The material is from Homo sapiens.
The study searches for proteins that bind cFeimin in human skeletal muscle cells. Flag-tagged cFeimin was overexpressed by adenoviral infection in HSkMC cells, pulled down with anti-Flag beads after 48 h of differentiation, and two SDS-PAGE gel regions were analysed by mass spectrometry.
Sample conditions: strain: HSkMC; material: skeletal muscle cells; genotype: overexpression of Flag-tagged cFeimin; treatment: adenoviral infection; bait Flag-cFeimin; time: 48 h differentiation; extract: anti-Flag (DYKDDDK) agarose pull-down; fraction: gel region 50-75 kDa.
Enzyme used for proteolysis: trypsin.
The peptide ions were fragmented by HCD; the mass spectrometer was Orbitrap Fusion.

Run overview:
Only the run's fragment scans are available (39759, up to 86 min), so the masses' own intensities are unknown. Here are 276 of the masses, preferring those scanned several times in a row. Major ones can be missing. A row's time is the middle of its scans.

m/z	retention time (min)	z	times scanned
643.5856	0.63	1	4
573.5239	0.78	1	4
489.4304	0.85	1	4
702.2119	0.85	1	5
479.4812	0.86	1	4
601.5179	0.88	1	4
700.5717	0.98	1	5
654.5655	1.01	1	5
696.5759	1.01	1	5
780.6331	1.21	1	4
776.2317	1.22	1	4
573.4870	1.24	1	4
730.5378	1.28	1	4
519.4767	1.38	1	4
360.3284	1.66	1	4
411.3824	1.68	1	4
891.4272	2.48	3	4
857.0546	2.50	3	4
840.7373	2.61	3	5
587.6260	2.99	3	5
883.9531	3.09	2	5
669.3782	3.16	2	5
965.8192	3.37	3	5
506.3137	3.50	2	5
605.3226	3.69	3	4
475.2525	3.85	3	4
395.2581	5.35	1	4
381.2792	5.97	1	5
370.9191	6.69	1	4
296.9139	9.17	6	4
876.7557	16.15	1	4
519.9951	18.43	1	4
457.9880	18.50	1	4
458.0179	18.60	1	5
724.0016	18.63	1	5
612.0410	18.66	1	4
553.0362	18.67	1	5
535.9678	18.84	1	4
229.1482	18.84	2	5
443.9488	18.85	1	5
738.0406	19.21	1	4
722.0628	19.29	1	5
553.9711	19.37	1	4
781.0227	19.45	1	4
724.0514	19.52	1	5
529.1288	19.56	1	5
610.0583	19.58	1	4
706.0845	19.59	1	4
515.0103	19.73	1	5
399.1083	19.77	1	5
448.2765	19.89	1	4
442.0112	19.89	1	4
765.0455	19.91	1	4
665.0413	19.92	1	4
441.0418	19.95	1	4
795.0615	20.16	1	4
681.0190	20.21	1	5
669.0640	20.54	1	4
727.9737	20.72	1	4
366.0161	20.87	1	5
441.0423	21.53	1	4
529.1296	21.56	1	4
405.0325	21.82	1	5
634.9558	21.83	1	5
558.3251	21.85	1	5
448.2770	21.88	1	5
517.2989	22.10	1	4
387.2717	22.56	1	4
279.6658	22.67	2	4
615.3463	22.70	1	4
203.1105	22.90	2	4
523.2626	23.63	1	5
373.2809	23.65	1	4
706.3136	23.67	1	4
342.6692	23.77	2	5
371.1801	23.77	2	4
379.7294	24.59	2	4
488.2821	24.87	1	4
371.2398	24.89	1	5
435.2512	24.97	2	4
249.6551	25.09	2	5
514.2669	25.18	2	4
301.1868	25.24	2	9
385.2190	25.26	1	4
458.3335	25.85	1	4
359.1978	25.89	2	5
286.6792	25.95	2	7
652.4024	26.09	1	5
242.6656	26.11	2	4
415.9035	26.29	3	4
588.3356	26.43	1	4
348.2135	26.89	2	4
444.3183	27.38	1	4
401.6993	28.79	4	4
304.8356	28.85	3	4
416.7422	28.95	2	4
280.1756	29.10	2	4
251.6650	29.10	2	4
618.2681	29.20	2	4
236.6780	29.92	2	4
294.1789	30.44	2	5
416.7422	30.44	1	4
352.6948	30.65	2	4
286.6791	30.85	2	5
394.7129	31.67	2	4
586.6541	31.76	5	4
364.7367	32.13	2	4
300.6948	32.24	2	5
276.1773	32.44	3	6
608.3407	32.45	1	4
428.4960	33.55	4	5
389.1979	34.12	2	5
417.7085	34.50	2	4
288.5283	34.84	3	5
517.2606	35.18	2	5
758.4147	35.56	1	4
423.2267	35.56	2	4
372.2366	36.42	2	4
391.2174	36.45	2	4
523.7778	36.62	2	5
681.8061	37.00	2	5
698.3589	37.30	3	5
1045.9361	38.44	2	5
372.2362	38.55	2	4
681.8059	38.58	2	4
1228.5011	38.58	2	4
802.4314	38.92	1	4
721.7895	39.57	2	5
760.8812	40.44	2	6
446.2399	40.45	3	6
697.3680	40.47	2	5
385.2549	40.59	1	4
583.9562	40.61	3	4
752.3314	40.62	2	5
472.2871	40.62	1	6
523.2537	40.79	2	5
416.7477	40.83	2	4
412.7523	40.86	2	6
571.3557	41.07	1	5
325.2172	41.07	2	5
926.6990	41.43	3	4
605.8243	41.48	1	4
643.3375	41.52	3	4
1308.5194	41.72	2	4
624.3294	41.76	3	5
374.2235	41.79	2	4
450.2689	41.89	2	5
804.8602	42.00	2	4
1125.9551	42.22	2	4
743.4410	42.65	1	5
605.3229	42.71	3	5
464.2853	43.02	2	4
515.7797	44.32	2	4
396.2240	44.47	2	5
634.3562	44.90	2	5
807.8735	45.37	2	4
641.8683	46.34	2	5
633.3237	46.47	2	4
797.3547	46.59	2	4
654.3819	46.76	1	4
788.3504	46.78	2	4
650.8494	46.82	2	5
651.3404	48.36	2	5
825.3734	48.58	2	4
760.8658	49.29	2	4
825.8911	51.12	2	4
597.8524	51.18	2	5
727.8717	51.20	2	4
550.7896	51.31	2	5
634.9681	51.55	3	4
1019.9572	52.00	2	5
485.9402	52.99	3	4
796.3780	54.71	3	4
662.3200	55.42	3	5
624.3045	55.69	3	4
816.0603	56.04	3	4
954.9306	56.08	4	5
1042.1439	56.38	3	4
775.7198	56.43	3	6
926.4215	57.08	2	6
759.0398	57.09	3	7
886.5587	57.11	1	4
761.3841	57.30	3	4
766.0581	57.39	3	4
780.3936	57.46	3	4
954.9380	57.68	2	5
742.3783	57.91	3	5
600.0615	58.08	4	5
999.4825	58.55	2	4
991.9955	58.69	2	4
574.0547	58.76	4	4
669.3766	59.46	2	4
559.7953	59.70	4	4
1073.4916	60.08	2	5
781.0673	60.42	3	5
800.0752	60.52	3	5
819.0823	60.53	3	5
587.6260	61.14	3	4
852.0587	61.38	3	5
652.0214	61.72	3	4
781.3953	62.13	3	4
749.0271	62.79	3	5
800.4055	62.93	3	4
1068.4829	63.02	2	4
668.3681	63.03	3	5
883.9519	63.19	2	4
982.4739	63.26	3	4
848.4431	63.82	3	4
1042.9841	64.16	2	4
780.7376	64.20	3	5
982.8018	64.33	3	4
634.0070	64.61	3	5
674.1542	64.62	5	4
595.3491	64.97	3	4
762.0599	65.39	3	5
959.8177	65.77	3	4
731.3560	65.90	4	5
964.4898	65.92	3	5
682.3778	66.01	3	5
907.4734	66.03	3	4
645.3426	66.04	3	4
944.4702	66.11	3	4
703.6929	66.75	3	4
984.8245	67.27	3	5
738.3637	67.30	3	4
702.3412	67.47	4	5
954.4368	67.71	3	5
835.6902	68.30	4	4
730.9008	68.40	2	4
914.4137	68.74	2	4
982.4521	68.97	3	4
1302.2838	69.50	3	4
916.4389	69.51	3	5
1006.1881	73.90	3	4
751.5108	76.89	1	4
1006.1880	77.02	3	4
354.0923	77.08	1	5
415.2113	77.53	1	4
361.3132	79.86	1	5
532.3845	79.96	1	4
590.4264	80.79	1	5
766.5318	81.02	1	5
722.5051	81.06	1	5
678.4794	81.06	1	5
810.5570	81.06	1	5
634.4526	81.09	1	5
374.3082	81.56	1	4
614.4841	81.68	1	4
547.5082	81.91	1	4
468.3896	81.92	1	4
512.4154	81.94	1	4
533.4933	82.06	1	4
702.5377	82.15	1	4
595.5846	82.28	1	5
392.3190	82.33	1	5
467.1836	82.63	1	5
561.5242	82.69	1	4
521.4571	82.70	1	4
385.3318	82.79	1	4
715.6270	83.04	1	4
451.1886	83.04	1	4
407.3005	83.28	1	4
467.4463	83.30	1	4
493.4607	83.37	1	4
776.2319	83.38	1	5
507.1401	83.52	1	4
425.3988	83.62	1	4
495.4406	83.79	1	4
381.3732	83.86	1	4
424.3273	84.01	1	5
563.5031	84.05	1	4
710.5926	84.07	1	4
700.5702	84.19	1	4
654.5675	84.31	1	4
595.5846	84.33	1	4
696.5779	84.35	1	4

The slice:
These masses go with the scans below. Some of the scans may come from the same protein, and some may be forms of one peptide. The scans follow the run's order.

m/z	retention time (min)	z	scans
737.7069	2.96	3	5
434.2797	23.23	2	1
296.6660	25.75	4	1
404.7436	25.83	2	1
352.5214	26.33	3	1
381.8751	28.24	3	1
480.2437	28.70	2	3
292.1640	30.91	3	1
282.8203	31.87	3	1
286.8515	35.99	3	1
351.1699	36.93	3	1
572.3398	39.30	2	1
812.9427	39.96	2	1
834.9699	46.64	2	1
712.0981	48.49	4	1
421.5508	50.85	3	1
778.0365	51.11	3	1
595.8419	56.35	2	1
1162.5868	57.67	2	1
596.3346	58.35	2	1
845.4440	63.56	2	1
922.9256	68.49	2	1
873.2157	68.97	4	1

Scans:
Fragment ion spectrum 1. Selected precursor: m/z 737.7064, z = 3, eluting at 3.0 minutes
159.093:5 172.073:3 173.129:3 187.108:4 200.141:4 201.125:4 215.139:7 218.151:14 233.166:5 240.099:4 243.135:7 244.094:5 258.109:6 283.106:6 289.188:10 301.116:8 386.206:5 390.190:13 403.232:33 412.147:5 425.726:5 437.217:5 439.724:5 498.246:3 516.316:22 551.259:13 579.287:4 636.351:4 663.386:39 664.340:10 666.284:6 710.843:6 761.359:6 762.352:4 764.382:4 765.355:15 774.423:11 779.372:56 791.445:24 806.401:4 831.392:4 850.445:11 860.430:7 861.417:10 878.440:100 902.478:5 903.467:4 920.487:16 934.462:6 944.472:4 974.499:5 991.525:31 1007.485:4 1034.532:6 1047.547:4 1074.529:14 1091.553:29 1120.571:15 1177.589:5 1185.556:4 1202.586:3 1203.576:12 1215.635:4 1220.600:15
Interpreted peaks: 218.151 y2 +AK, 289.188 y3 +A, 403.232 y4 +N, 516.316 y5 +I, 663.386 y6 +F, 791.445 y7 +Q, 920.487 y8 +E, 1034.532 y9 +N, 1091.553 y10 +G, 1220.600 y11 +E, 437.217 b4, 551.259 b5 +N, 664.340 b6 +I, 779.372 b7 +D, 390.190 b7++, 878.440 b8 +V, 439.724 b8++, 991.525 b9 +L, 1120.571 b10 +E, 1177.589 b11 +G, 710.843 b13++ +NE, 200.141 y2-H2O, 201.125 y2-NH3, 386.206 y4-NH3, 774.423 y7-NH3, 902.478 y8-H2O, 903.467 y8-NH3, 1074.529 y10-NH3, 1202.586 y11-H2O, 1203.576 y11-NH3, 761.359 b7-H2O, 762.352 b7-NH3, 860.430 b8-H2O, 861.417 b8-NH3, 974.499 b9-NH3, 636.351 a6, 850.445 a8, 172.073 internal GN, 215.139 internal LE-CO, 240.099 internal EQ-H2O, 243.135 internal LE, 244.094 internal NE, 258.109 internal EQ, 283.106 internal EGN-H2O, 301.116 internal EGN
What it could be:
* LGEHNIDVLEGNEQFINAAK - secure

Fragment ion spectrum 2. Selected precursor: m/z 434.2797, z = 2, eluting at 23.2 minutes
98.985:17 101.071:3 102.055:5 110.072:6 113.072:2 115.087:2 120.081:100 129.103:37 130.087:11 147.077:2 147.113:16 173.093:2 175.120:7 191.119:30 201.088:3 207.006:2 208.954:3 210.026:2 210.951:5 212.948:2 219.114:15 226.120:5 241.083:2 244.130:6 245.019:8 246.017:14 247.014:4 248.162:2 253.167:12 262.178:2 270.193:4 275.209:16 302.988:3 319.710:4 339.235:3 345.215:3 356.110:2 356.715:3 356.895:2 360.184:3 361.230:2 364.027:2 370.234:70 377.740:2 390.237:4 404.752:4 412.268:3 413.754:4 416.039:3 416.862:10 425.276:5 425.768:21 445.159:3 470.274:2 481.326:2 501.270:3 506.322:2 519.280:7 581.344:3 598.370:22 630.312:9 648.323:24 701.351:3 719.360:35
Interpreted peaks: 147.113 y1 +K, 248.162 y2 +T, 345.215 y3 +P, 598.370 y5 +PR, 377.740 y6++ +R, 270.193 b2 +IR, 262.178 b4++ +PR, 361.230 b6++ +PT, 129.103 y1-H2O, 130.087 y1-NH3, 581.344 y5-NH3, 253.167 b2-NH3, 506.322 b4-NH3, 425.276 precursor-H2O++, 425.768 precursor-NH3++
What it could be:
* IRPRPTK - probable
Probably mixed in: FAEEDKK [z=2] - 219.114 b2, 275.209 y2, 390.237 y3, 519.280 y4, 648.323 y5, 719.360 y6

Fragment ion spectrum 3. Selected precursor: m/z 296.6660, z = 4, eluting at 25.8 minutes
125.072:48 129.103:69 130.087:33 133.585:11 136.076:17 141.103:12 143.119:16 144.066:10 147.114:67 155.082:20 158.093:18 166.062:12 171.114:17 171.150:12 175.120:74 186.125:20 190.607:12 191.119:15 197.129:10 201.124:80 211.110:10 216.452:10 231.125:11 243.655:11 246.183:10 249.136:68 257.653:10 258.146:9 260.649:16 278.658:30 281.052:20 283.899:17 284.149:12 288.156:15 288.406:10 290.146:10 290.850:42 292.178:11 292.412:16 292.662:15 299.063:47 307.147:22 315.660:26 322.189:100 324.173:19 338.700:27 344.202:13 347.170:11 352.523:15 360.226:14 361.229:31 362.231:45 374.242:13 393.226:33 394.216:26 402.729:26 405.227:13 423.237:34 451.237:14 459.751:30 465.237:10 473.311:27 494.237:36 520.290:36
Interpreted peaks: 175.120 y1 +R, 322.189 y2 +F, 423.237 y3 +T, 520.290 y4 +P, 260.649 y4++, 338.700 y5++ +R, 402.729 y6++ +Q, 459.751 y7++ +N, 352.523 y8+++ +H, 133.585 b2++ +KH, 190.607 b3++ +N, 158.093 y1-NH3, 405.227 y3-H2O, 394.216 y6-NH3++, 451.237 y7-NH3++, 249.136 b2-NH3, 125.072 b2-NH3++, 324.173 b5-NH3++, 292.412 precursor-NH3++++, 292.662 precursor-NH3++++ isotope
What it could be:
* KHNQRPTFR - secure

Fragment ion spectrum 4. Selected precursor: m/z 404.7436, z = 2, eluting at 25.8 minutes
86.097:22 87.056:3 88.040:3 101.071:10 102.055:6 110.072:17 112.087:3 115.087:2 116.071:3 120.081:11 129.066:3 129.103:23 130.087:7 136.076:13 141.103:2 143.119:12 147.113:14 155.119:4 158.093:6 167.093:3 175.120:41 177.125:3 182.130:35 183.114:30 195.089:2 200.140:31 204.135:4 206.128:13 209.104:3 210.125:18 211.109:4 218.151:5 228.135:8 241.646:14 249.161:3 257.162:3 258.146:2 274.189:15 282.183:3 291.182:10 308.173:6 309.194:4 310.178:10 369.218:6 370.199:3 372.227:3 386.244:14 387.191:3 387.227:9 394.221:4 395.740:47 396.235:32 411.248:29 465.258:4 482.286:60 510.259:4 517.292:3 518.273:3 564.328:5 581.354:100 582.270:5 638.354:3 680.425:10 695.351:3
Interpreted peaks: 175.120 y1 +R, 274.189 y2 +V, 411.248 y3 +H, 482.286 y4 +A, 241.646 y4++, 581.354 y5 +V, 291.182 y5++, 680.425 y6 +V, 228.135 b2 +QV, 158.093 y1-NH3, 257.162 y2-NH3, 394.221 y3-NH3, 465.258 y4-NH3, 564.328 y5-NH3, 210.125 b2-H2O, 211.109 b2-NH3, 309.194 b3-H2O, 310.178 b3-NH3, 517.292 b5-H2O, 518.273 b5-NH3, 101.071 a1, 200.140 a2, 395.740 precursor-H2O++, 396.235 precursor-NH3++, 209.104 internal AH, 308.173 internal VAH, 110.072 imm(H), 112.087 imm(R-NH3)
What it could be:
* QVVAHVR - secure

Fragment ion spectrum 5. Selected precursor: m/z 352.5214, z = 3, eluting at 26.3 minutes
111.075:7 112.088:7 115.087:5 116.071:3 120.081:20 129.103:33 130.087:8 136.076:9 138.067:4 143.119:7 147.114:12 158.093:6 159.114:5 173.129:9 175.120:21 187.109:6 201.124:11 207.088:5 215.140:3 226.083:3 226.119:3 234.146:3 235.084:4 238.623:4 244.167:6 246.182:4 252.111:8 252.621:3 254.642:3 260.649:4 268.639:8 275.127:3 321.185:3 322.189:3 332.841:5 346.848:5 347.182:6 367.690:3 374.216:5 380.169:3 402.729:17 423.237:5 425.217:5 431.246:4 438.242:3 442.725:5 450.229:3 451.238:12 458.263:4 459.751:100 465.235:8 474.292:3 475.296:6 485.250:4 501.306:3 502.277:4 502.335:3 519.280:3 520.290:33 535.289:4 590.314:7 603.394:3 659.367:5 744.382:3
Relative to scan 3, the neutral mass is about 128.09 Da lighter. The peaks in common include scan 3's y1, y2, y3, y4, y4++, y6++ and y7++.
Interpreted peaks: 175.120 y1 +R, 322.189 y2 +F, 423.237 y3 +T, 520.290 y4 +P, 260.649 y4++, 402.729 y6++ +QR, 459.751 y7++ +N, 252.111 b2 +HN, 380.169 b3 +Q, 268.639 b4++ +R, 367.690 b6++ +PT, 158.093 y1-NH3, 502.277 y4-H2O, 659.367 y5-NH3, 451.238 y7-NH3++, 235.084 b2-NH3, 346.848 precursor-NH3+++, 112.088 imm(R-NH3), 120.081 imm(F), 347.182 precursor-NH3+++ isotope
What it could be:
* HNQRPTFR - secure

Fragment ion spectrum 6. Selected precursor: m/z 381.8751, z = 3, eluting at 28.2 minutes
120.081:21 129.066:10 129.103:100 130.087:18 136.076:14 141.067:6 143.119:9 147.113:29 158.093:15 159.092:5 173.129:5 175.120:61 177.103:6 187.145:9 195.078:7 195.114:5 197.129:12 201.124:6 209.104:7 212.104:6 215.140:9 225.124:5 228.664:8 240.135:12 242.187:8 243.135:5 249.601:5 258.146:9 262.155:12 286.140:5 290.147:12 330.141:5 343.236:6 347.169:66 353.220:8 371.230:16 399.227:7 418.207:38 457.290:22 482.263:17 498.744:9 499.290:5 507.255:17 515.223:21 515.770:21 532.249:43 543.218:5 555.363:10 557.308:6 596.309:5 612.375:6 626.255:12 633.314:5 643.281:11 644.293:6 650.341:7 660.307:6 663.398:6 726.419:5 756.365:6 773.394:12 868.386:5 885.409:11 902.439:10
Interpreted peaks: 175.120 y1 +R, 290.147 y2 +D, 347.169 y3 +G, 418.207 y4 +A, 532.249 y5 +N, 660.307 y6 +Q, 773.394 y7 +L, 902.439 y8 +E, 515.770 y9++ +K, 242.187 b2 +IK, 371.230 b3 +E, 612.375 b5 +LQ, 726.419 b6 +N, 399.227 b7++ +A, 158.093 y1-NH3, 330.141 y3-NH3, 515.223 y5-NH3, 643.281 y6-NH3, 756.365 y7-NH3, 885.409 y8-NH3, 507.255 y9-NH3++, 353.220 b3-H2O, 343.236 a3, 129.066 internal AG, 215.140 internal EL-CO, 225.124 internal EL-H2O, 240.135 internal KE-H2O, 243.135 internal EL, 258.146 internal KE, 499.290 internal KELQ
What it could be:
* IKELQNAGDR - secure

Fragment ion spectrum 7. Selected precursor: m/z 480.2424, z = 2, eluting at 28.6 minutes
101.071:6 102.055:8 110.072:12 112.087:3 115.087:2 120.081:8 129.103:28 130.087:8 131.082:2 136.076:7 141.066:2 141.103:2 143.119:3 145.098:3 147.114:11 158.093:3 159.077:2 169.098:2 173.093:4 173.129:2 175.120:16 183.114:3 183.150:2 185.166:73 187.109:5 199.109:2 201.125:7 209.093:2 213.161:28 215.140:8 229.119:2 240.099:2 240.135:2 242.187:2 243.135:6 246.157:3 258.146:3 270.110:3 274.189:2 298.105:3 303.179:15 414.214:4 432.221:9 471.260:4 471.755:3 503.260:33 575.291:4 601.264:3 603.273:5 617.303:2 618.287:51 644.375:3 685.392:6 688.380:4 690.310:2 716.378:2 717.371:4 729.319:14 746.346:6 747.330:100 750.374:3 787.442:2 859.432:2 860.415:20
Interpreted peaks: nothing assigned
What it could be: unidentified

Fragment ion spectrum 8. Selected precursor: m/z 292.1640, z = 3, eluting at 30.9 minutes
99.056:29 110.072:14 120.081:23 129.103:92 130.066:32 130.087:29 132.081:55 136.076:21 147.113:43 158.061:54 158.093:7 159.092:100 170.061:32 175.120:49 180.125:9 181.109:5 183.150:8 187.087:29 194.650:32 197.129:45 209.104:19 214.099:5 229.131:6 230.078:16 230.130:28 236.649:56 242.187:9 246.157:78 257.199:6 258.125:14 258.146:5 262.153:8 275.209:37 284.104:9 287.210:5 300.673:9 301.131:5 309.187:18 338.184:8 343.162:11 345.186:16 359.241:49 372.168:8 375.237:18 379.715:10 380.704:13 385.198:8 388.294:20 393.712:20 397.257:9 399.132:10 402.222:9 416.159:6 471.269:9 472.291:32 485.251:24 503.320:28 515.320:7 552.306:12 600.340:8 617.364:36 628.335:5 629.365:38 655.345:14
Interpreted peaks: 147.113 y1 +K, 275.209 y2 +K, 388.294 y3 +I, 194.650 y3++, 503.320 y4 +D, 617.364 y5 +N, 309.187 y5++, 402.222 y6++ +W, 258.125 b2 +AW, 372.168 b3 +N, 129.103 y1-H2O, 130.087 y1-NH3, 257.199 y2-H2O, 600.340 y5-NH3, 300.673 y5-NH3++, 393.712 y6-NH3++, 230.130 a2, 343.162 internal NDI, 416.159 internal WND, 159.092 imm(W)
What it could be:
* AWNDIKK - secure

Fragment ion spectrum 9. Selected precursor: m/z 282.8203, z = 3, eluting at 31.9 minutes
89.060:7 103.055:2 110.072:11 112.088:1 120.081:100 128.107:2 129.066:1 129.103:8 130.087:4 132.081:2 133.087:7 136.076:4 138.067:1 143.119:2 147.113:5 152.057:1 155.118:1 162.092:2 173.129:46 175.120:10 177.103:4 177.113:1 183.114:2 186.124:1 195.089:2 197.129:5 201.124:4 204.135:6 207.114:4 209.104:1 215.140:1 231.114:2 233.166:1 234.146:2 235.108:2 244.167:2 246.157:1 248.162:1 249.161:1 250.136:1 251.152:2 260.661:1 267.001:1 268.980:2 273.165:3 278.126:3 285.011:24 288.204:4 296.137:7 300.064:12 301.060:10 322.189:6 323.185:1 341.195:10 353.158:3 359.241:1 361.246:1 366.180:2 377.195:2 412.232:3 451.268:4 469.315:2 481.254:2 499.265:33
Interpreted peaks: 147.113 y1 +K, 204.135 y2 +G, 341.195 y3 +H, 412.232 y4 +A, 499.265 y5 +S, 250.136 y5++, 235.108 b2 +FS, 129.103 y1-H2O, 130.087 y1-NH3, 186.124 y2-H2O, 323.185 y3-H2O, 481.254 y5-H2O, 207.114 a2, 173.129 internal SI-CO, 183.114 internal SI-H2O, 195.089 internal HG, 201.124 internal SI, 209.104 internal AH, 278.126 internal SAH-H2O, 296.137 internal SAH, 353.158 internal SAHG, 110.072 imm(H), 120.081 imm(F)
What it could be:
* FSISAHGK - secure

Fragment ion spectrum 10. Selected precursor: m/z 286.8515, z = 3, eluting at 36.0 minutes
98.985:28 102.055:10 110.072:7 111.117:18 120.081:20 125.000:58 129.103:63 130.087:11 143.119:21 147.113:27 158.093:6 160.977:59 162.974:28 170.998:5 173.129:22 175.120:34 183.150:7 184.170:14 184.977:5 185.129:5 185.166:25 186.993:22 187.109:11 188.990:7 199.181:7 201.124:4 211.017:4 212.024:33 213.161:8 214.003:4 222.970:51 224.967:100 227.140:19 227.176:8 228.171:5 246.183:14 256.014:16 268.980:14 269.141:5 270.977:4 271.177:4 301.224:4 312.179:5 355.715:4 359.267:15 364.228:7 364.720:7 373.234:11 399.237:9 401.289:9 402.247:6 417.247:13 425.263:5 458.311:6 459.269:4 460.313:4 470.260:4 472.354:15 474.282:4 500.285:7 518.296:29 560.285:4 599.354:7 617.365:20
Interpreted peaks: 175.120 y1 +R, 417.247 y3 +EL, 518.296 y4 +T, 617.365 y5 +V, 373.234 y6++ +K, 158.093 y1-NH3, 271.177 y2-NH3, 399.237 y3-H2O, 500.285 y4-H2O, 599.354 y5-H2O, 364.228 y6-H2O++, 364.720 y6-NH3++, 102.055 imm(E)
What it could be:
* LKVTELR - secure

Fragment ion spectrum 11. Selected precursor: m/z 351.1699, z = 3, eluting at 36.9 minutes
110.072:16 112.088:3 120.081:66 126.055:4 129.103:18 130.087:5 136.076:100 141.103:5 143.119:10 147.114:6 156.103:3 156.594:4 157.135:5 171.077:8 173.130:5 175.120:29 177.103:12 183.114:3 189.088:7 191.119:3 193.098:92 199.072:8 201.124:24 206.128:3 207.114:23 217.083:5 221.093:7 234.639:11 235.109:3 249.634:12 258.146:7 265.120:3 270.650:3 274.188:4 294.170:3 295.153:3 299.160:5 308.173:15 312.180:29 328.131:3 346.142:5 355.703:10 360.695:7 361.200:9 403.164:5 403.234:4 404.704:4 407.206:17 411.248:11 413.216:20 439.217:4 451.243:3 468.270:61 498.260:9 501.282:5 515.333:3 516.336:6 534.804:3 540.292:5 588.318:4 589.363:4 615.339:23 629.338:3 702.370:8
Interpreted peaks: 175.120 y1 +R, 312.180 y2 +H, 156.594 y2++, 411.248 y3 +V, 206.128 y3++, 468.270 y4 +G, 234.639 y4++, 615.339 y5 +F, 308.173 y5++, 702.370 y6 +S, 221.093 b2 +GY, 294.170 y2-H2O, 295.153 y2-NH3, 451.243 y4-NH3, 407.206 y7-H2O++, 193.098 a2, 189.088 internal ES-CO, 199.072 internal ES-H2O, 207.114 internal SF-CO, 217.083 internal ES, 235.109 internal SF, 110.072 imm(H), 112.088 imm(R-NH3), 120.081 imm(F), 136.076 imm(Y)
What it could be:
* GYESFGVHR - secure

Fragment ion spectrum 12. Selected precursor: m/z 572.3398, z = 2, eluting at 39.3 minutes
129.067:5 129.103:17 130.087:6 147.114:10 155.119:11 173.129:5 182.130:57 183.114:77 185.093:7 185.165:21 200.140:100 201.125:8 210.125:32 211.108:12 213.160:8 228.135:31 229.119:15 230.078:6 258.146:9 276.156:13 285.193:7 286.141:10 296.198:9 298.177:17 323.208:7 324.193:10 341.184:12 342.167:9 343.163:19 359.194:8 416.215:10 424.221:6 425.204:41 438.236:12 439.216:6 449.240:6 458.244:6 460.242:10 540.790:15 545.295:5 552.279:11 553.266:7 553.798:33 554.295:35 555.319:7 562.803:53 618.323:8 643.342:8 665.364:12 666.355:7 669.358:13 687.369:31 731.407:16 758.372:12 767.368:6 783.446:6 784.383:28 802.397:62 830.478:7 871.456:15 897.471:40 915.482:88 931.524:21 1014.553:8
Interpreted peaks: 147.114 y1 +K, 618.323 y5, 731.407 y6 +I, 830.478 y7 +V, 931.524 y8 +T, 213.160 b2 +VL, 129.103 y1-H2O, 130.087 y1-NH3, 258.146 y2-NH3, 359.194 y3-NH3, 296.198 b3-H2O, 185.165 a2
What it could be:
* VLTVINQTQK - probable

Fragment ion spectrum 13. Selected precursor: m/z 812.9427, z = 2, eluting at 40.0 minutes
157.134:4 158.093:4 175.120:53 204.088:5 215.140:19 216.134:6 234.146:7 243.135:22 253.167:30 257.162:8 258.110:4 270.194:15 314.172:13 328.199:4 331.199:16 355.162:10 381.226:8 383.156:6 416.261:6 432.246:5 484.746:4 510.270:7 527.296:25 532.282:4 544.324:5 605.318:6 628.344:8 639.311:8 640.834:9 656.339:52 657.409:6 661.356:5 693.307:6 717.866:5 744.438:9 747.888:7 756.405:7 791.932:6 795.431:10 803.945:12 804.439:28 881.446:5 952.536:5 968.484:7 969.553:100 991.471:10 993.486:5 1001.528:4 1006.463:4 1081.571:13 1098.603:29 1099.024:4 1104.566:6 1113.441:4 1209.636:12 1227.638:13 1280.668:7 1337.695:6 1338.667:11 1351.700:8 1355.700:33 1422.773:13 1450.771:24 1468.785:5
Interpreted peaks: 175.120 y1 +R, 416.261 y4 +AAV, 544.324 y5 +Q, 657.409 y6 +L, 744.438 y7 +S, 969.553 y9 +PQ, 1098.603 y10 +E, 1227.638 y11 +E, 1355.700 y12 +Q, 756.405 y13++ +R, 270.194 b2 +LR, 527.296 b4 +QE, 656.339 b5 +E, 881.446 b7 +PQ, 968.484 b8 +S, 484.746 b8++, 1081.571 b9 +L, 1209.636 b10 +Q, 605.318 b10++, 1280.668 b11 +A, 640.834 b11++, 1351.700 b12 +A, 1450.771 b13 +V, 158.093 y1-NH3, 257.162 y2-NH3, 328.199 y3-NH3, 952.536 y9-NH3, 1337.695 y12-H2O, 1338.667 y12-NH3, 747.888 y13-NH3++, 253.167 b2-NH3, 381.226 b3-NH3, 510.270 b4-NH3, 639.311 b5-NH3, 532.282 b9-H2O++, 628.344 a5, 1422.773 a13, 803.945 precursor-H2O++, 804.439 precursor-NH3++, 258.110 internal QE, 355.162 internal EPQ
What it could be:
* LRQEEPQSLQAAVR - secure

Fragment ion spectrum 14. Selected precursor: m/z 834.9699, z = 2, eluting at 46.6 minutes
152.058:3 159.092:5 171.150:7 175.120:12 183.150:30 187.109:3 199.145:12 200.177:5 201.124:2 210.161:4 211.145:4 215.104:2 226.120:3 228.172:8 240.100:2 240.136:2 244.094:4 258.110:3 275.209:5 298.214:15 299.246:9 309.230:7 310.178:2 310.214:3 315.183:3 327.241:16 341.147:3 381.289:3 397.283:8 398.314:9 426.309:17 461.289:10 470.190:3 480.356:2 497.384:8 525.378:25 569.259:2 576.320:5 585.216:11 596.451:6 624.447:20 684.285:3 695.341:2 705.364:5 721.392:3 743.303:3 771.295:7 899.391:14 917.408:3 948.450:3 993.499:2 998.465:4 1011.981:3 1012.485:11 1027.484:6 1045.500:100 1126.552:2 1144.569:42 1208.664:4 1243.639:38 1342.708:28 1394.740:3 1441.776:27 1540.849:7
Interpreted peaks: 275.209 y2 +KK, 461.289 y3 +W, 576.320 y4 +D, 705.364 y5 +E, 948.450 y7 +NE, 1045.500 y8 +P, 1144.569 y9 +V, 1243.639 y10 +V, 1342.708 y11 +V, 1441.776 y12 +V, 721.392 y12++, 1540.849 y13 +V, 228.172 b2 +KV, 327.241 b3 +V, 426.309 b4 +V, 525.378 b5 +V, 624.447 b6 +V, 1208.664 b11, 1394.740 b12 +W, 1027.484 y8-H2O, 1126.552 y9-H2O, 210.161 b2-H2O, 211.145 b2-NH3, 309.230 b3-H2O, 310.214 b3-NH3, 200.177 a2, 299.246 a3, 398.314 a4, 497.384 a5, 596.451 a6, 171.150 internal VV-CO, 199.145 internal VV, 244.094 internal NE, 298.214 internal VVV, 315.183 internal WK, 341.147 internal PNE, 397.283 internal VVVV, 470.190 internal PNEE, 585.216 internal PNEED, 771.295 internal PNEEDW, 159.092 imm(W)
What it could be:
* KVVVVVPNEEDWKK - secure

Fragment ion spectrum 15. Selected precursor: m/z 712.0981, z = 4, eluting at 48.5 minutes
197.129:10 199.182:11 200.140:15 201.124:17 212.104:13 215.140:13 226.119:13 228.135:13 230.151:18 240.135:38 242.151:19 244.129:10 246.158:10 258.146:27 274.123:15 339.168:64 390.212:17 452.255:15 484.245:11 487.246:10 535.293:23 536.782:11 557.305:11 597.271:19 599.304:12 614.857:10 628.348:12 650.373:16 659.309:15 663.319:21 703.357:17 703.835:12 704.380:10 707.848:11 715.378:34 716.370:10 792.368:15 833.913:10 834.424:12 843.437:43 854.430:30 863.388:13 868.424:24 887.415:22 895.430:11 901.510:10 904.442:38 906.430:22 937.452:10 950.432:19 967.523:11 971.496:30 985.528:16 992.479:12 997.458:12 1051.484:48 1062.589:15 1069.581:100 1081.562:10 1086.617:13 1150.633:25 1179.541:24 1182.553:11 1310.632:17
Interpreted peaks: 390.212 y4, 663.319 y6 +SW, 792.368 y7 +E, 863.388 y8 +A, 950.432 y9 +S, 1051.484 y10 +T, 1179.541 y11 +Q, 887.415 y17++, 906.430 y25+++, 244.129 b2 +KN(+0.98), 487.246 b8++, 536.782 b9++ +V, 833.913 b15++, 226.119 b2-H2O, 707.848 precursor-NH3++++, 240.135 internal AVS-H2O, 242.151 internal LAG, 258.146 internal AVS
What it could be:
* KN(+0.98)NRQPYAVSELAGHQTSAESWGTGR - uncertain
* KNN(+0.98)RQPYAVSELAGHQTSAESWGTGR - outside chance
* KNNRQ(+0.98)PYAVSELAGHQTSAESWGTGR - outside chance
Localization is not certain.

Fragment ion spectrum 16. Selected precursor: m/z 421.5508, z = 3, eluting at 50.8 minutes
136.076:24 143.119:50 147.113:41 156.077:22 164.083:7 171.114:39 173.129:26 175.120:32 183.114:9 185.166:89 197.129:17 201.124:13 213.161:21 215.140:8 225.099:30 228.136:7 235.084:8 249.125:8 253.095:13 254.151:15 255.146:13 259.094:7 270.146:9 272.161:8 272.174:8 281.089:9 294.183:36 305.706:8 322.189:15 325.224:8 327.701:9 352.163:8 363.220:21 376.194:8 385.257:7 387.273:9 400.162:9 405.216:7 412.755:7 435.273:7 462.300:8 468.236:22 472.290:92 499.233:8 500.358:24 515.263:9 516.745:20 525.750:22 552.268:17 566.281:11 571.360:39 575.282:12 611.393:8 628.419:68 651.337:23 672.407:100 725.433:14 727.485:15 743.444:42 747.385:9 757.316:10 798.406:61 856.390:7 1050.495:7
Interpreted peaks: 147.113 y1 +K, 294.183 y2 +F, 552.268 y4 +EE, 651.337 y5 +V, 798.406 y6 +F, 468.236 y7++ +H, 1050.495 y8 +N(+0.98), 525.750 y8++, 575.282 y9++ +V, 213.161 b2 +LV, 405.216 y3-H2O, 516.745 y8-H2O++, 566.281 y9-H2O++, 185.166 a2, 352.163 internal VN(+0.98)H, 400.162 internal N(+0.98)HF, 499.233 internal VN(+0.98)HF
What it could be:
* LVN(+0.98)HFVEEFK - secure

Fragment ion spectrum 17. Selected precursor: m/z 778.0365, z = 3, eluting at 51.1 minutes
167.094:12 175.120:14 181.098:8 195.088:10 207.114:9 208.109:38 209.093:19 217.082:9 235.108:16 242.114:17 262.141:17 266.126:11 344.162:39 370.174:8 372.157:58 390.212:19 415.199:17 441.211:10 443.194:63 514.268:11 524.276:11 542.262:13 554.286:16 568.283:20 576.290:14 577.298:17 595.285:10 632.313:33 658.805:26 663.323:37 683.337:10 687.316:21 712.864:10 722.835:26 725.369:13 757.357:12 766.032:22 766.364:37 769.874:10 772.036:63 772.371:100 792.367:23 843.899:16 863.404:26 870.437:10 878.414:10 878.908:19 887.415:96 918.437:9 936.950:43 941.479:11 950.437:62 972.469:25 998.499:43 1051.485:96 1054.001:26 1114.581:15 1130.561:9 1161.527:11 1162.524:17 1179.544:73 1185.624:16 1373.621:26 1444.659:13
Interpreted peaks: 175.120 y1 +R, 390.212 y4 +GTG, 576.290 y5 +W, 663.323 y6 +S, 792.367 y7 +E, 863.404 y8 +A, 950.437 y9 +S, 1051.485 y10 +T, 1179.544 y11 +Q, 658.805 y12++ +H, 1373.621 y13 +G, 687.316 y13++, 1444.659 y14 +A, 722.835 y14++, 843.899 y16++ +EL, 887.415 y17++ +S, 936.950 y18++ +V, 972.469 y19++ +A, 1054.001 y20++ +Y, 878.908 b17++, 1161.527 y11-H2O, 1162.524 y11-NH3, 878.414 y17-H2O++, 208.109 b2-H2O, 209.093 b2-NH3, 372.157 b3-NH3, 443.194 b4-NH3, 542.262 b5-NH3, 757.357 b7-H2O, 870.437 b8-H2O, 941.479 b9-H2O, 998.499 b10-H2O, 568.283 b11-H2O++, 632.313 b12-H2O++, 772.036 precursor-H2O+++, 772.371 precursor-NH3+++, 167.094 internal GH-CO, 195.088 internal GH, 207.114 internal YA-CO, 217.082 internal SE, 235.108 internal YA, 266.126 internal HQ
What it could be:
* QPYAVSELAGHQTSAESWGTGR - secure

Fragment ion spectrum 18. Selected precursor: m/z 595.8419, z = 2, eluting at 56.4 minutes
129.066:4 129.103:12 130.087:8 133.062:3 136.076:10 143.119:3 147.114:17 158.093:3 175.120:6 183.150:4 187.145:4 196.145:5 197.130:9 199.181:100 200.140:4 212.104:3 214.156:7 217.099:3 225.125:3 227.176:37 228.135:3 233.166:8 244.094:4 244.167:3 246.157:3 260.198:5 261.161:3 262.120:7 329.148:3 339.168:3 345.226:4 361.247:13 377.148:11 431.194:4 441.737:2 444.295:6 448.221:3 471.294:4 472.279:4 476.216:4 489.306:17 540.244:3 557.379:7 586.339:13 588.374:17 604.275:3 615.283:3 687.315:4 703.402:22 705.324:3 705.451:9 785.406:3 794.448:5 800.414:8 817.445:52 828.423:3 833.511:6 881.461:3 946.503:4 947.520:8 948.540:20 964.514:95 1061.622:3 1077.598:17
Interpreted peaks: 147.114 y1 +K, 260.198 y2 +L, 361.247 y3 +T, 489.306 y4 +Q, 588.374 y5 +V, 703.402 y6 +D, 817.445 y7 +N, 964.514 y8 +F, 1077.598 y9 +L, 227.176 b2 +LL, 129.103 y1-H2O, 130.087 y1-NH3, 471.294 y4-H2O, 472.279 y4-NH3, 800.414 y7-NH3, 946.503 y8-H2O, 199.181 a2, 200.140 internal VQ-CO, 228.135 internal VQ, 233.166 internal LF-CO, 261.161 internal LF, 262.120 internal FN, 329.148 internal NDV, 377.148 internal FND, 476.216 internal FNDV
What it could be:
* LLFNDVQTLK - secure

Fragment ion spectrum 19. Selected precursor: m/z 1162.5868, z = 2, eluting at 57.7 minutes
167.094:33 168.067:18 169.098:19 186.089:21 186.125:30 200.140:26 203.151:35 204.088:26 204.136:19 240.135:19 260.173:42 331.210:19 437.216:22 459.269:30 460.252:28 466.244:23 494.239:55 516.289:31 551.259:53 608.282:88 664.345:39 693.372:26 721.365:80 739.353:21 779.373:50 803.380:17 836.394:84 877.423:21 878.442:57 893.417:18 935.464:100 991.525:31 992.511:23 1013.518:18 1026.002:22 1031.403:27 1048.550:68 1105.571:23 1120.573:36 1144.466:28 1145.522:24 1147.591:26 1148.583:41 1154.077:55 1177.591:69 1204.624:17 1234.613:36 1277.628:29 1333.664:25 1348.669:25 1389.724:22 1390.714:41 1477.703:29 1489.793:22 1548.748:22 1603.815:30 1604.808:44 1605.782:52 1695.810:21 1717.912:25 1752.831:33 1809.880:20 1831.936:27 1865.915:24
Relative to scan 1, this peptide measures about 113.06 Da heavier. Shared peaks include scan 1's b4, b5, b6, b7, b8, b9, b10 and b11. Shifted by that mass: that scan's y10 to 1204.624 (y11 here), y11 to 1333.664 (y12 here).
Interpreted peaks: 1204.624 y11, 1333.664 y12 +E, 437.216 b4, 551.259 b5 +N, 664.345 b6 +I, 779.373 b7 +D, 878.442 b8 +V, 991.525 b9 +L, 1120.573 b10 +E, 1177.591 b11 +G, 1548.748 b14 +NEQ, 1695.810 b15 +F, 1154.077 precursor-NH3++, 494.239 internal EHNI
What it could be:
* LGEHNIDVLEGNEQFINAAKI - probable

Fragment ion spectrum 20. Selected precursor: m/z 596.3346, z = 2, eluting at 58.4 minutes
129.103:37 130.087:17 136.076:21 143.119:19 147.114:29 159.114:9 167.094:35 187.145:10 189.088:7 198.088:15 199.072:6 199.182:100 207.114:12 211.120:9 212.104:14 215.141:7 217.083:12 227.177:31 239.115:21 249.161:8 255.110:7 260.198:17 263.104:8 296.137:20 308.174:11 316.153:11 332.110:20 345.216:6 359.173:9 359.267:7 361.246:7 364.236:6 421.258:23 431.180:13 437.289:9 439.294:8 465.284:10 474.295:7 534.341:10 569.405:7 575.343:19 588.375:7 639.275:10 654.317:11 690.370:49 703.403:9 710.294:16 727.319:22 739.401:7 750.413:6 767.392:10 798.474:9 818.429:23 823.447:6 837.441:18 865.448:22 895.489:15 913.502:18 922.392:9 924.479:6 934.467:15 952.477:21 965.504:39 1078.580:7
Relative to scan 18, this peptide measures about 0.99 Da heavier. Shared peaks include that scan's b2, y1, y2, y3, y5 and y6. Shifted by that mass: that scan's y7 to 818.429, y8 to 965.504, y9 to 1078.580.
Interpreted peaks: 147.114 y1 +K, 260.198 y2 +L, 361.246 y3 +T, 588.375 y5 +VQ, 703.403 y6 +D, 818.429 y7 +N(+0.98), 965.504 y8 +F, 1078.580 y9 +L, 227.177 b2 +LL, 129.103 y1-H2O, 130.087 y1-NH3, 199.182 a2
What it could be:
* LLFN(+0.98)DVQTLK - secure

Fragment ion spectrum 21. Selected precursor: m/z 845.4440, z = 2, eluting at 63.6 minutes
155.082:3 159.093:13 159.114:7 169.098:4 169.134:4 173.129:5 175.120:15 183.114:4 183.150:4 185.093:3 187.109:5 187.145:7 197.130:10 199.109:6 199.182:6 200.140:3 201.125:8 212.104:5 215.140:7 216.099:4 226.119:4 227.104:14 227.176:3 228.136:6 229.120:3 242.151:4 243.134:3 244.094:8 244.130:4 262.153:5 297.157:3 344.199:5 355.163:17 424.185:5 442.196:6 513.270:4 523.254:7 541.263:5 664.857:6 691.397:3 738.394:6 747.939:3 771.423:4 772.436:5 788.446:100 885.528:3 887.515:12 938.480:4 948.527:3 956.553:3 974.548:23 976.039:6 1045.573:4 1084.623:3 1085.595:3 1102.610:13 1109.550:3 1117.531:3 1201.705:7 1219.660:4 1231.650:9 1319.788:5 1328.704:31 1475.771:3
Interpreted peaks: 175.120 y1 +R, 691.397 y6, 788.446 y7 +P, 887.515 y8 +V, 974.548 y9 +S, 1102.610 y10 +Q, 1231.650 y11 +E, 1328.704 y12 +P, 664.857 y12++, 1475.771 y13 +F, 738.394 y13++, 215.140 b2 +LT, 771.423 y7-NH3, 197.130 b2-H2O, 344.199 b3-H2O, 187.145 a2, 155.082 internal PG, 159.114 internal SV-CO, 169.098 internal SV-H2O, 187.109 internal SV, 199.109 internal PE-CO, 216.099 internal QS, 226.119 internal PGA, 227.104 internal PE, 242.151 internal LQ, 355.163 internal PEQ, 442.196 internal PEQS, 541.263 internal PEQSV
What it could be:
* LTFPEQSVPGALQFR - probable

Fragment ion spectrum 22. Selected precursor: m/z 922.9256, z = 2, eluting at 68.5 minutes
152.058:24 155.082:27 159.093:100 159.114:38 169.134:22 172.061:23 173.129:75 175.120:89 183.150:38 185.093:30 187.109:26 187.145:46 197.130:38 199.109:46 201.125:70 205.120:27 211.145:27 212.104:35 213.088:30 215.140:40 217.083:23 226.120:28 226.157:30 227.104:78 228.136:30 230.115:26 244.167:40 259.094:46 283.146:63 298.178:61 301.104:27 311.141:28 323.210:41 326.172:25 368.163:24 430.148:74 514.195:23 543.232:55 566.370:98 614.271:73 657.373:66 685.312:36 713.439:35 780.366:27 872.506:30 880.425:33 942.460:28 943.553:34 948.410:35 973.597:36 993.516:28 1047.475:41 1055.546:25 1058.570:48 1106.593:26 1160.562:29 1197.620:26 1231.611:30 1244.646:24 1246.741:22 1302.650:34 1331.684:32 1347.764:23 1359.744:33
Interpreted peaks: 175.120 y1 +R, 657.373 y6, 872.506 y8 +SK, 943.553 y9 +A, 1058.570 y10 +D, 1244.646 y11 +W, 1331.684 y12 +S, 213.088 b2 +PD, 514.195 b4 +WD, 185.093 a2, 159.093 imm(W)
What it could be:
* PDWDSWDASKPVTNAR - probable

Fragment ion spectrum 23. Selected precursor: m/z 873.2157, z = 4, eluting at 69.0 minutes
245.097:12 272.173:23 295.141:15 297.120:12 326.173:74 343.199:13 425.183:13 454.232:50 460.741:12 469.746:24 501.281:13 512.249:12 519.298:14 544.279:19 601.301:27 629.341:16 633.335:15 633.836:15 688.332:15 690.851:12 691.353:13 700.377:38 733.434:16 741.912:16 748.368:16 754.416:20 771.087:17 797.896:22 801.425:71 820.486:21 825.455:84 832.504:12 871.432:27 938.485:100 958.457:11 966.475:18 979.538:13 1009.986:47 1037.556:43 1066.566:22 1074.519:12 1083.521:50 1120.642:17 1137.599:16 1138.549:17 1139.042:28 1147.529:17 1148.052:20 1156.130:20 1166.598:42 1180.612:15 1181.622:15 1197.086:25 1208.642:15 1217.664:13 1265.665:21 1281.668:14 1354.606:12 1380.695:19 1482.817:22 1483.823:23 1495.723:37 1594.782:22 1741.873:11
Interpreted peaks: 1120.642 y10, 1482.817 y14, 741.912 y14++, 1483.823 y14 isotope
What it could be:
* AQVQALGLAEAQPM(+15.99)AVVQSVPGAHPVPVYAFSIK - uncertain

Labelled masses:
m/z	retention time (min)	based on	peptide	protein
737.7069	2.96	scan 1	LGEHNIDVLEGNEQFINAAK	Trypsin (P00761) of Sus scrofa, a contaminant
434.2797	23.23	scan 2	IRPRPTK	ZC3H7B (or a close relative)
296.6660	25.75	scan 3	KHNQRPTFR	FLNA
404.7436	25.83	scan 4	QVVAHVR	PML
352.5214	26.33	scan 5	HNQRPTFR	FLNA
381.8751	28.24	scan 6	IKELQNAGDR	PLEC
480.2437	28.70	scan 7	unknown	-
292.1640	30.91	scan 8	AWNDIKK	RPL4
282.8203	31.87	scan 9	FSISAHGK	ABCF1
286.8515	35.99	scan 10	LKVTELR	HNRNPUL2 (or a close relative)
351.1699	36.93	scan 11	GYESFGVHR	GBE1
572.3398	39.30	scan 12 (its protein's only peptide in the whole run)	VLTVINQTQK	RPL35 (rests on one peptide)
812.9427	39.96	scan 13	LRQEEPQSLQAAVR	PML
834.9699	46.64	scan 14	KVVVVVPNEEDWKK	HNRNPUL2
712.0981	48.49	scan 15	KN(+0.98)NRQPYAVSELAGHQTSAESWGTGR (site uncertain)	RPL4
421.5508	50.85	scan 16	LVN(+0.98)HFVEEFK	HSPA1A
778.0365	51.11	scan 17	QPYAVSELAGHQTSAESWGTGR	RPL4
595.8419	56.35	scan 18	LLFNDVQTLK	PLEC
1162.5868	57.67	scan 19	LGEHNIDVLEGNEQFINAAKI	Trypsin (P00761) of Sus scrofa, a contaminant
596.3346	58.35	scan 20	LLFN(+0.98)DVQTLK	PLEC
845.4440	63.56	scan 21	LTFPEQSVPGALQFR	OAS3
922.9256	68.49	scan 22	PDWDSWDASKPVTNAR	FLNA
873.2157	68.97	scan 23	AQVQALGLAEAQPM(+15.99)AVVQSVPGAHPVPVYAFSIK (uncertain)	PML, if the peptide is right

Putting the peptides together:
- Scans 1 and 19: 2 peptides of Trypsin (P00761, Sus scrofa), a common contaminant. These scans cover residues 58-78 of its 231 residues.
- Scans 3, 5 and 22: 3 peptides of Filamin-A (FLNA, P21333). These scans cover residues 92-100 and 211-226 of its 2647 residues.
- Scans 4 and 13: 2 peptides of Protein PML (PML, P29590). These scans cover residues 285-291 and 359-372 of its 882 residues. Scan 23 may belong here too.
- Scans 6, 18 and 20: 2 peptides of Plectin (PLEC, Q15149). These scans cover residues 588-597 and 809-818 of its 4684 residues.
- Scans 8, 15 and 17: 3 peptides of Large ribosomal subunit protein uL4 (RPL4, P36578). These scans cover residues 46-71 and 176-182 of its 427 residues.
- Scans 10 and 14: 2 peptides of Heterogeneous nuclear ribonucleoprotein U-like protein 2 (HNRNPUL2, Q1KMD3). These scans cover residues 6-12 and 558-571 of its 747 residues. 1 of the peptides could also come from a close relative.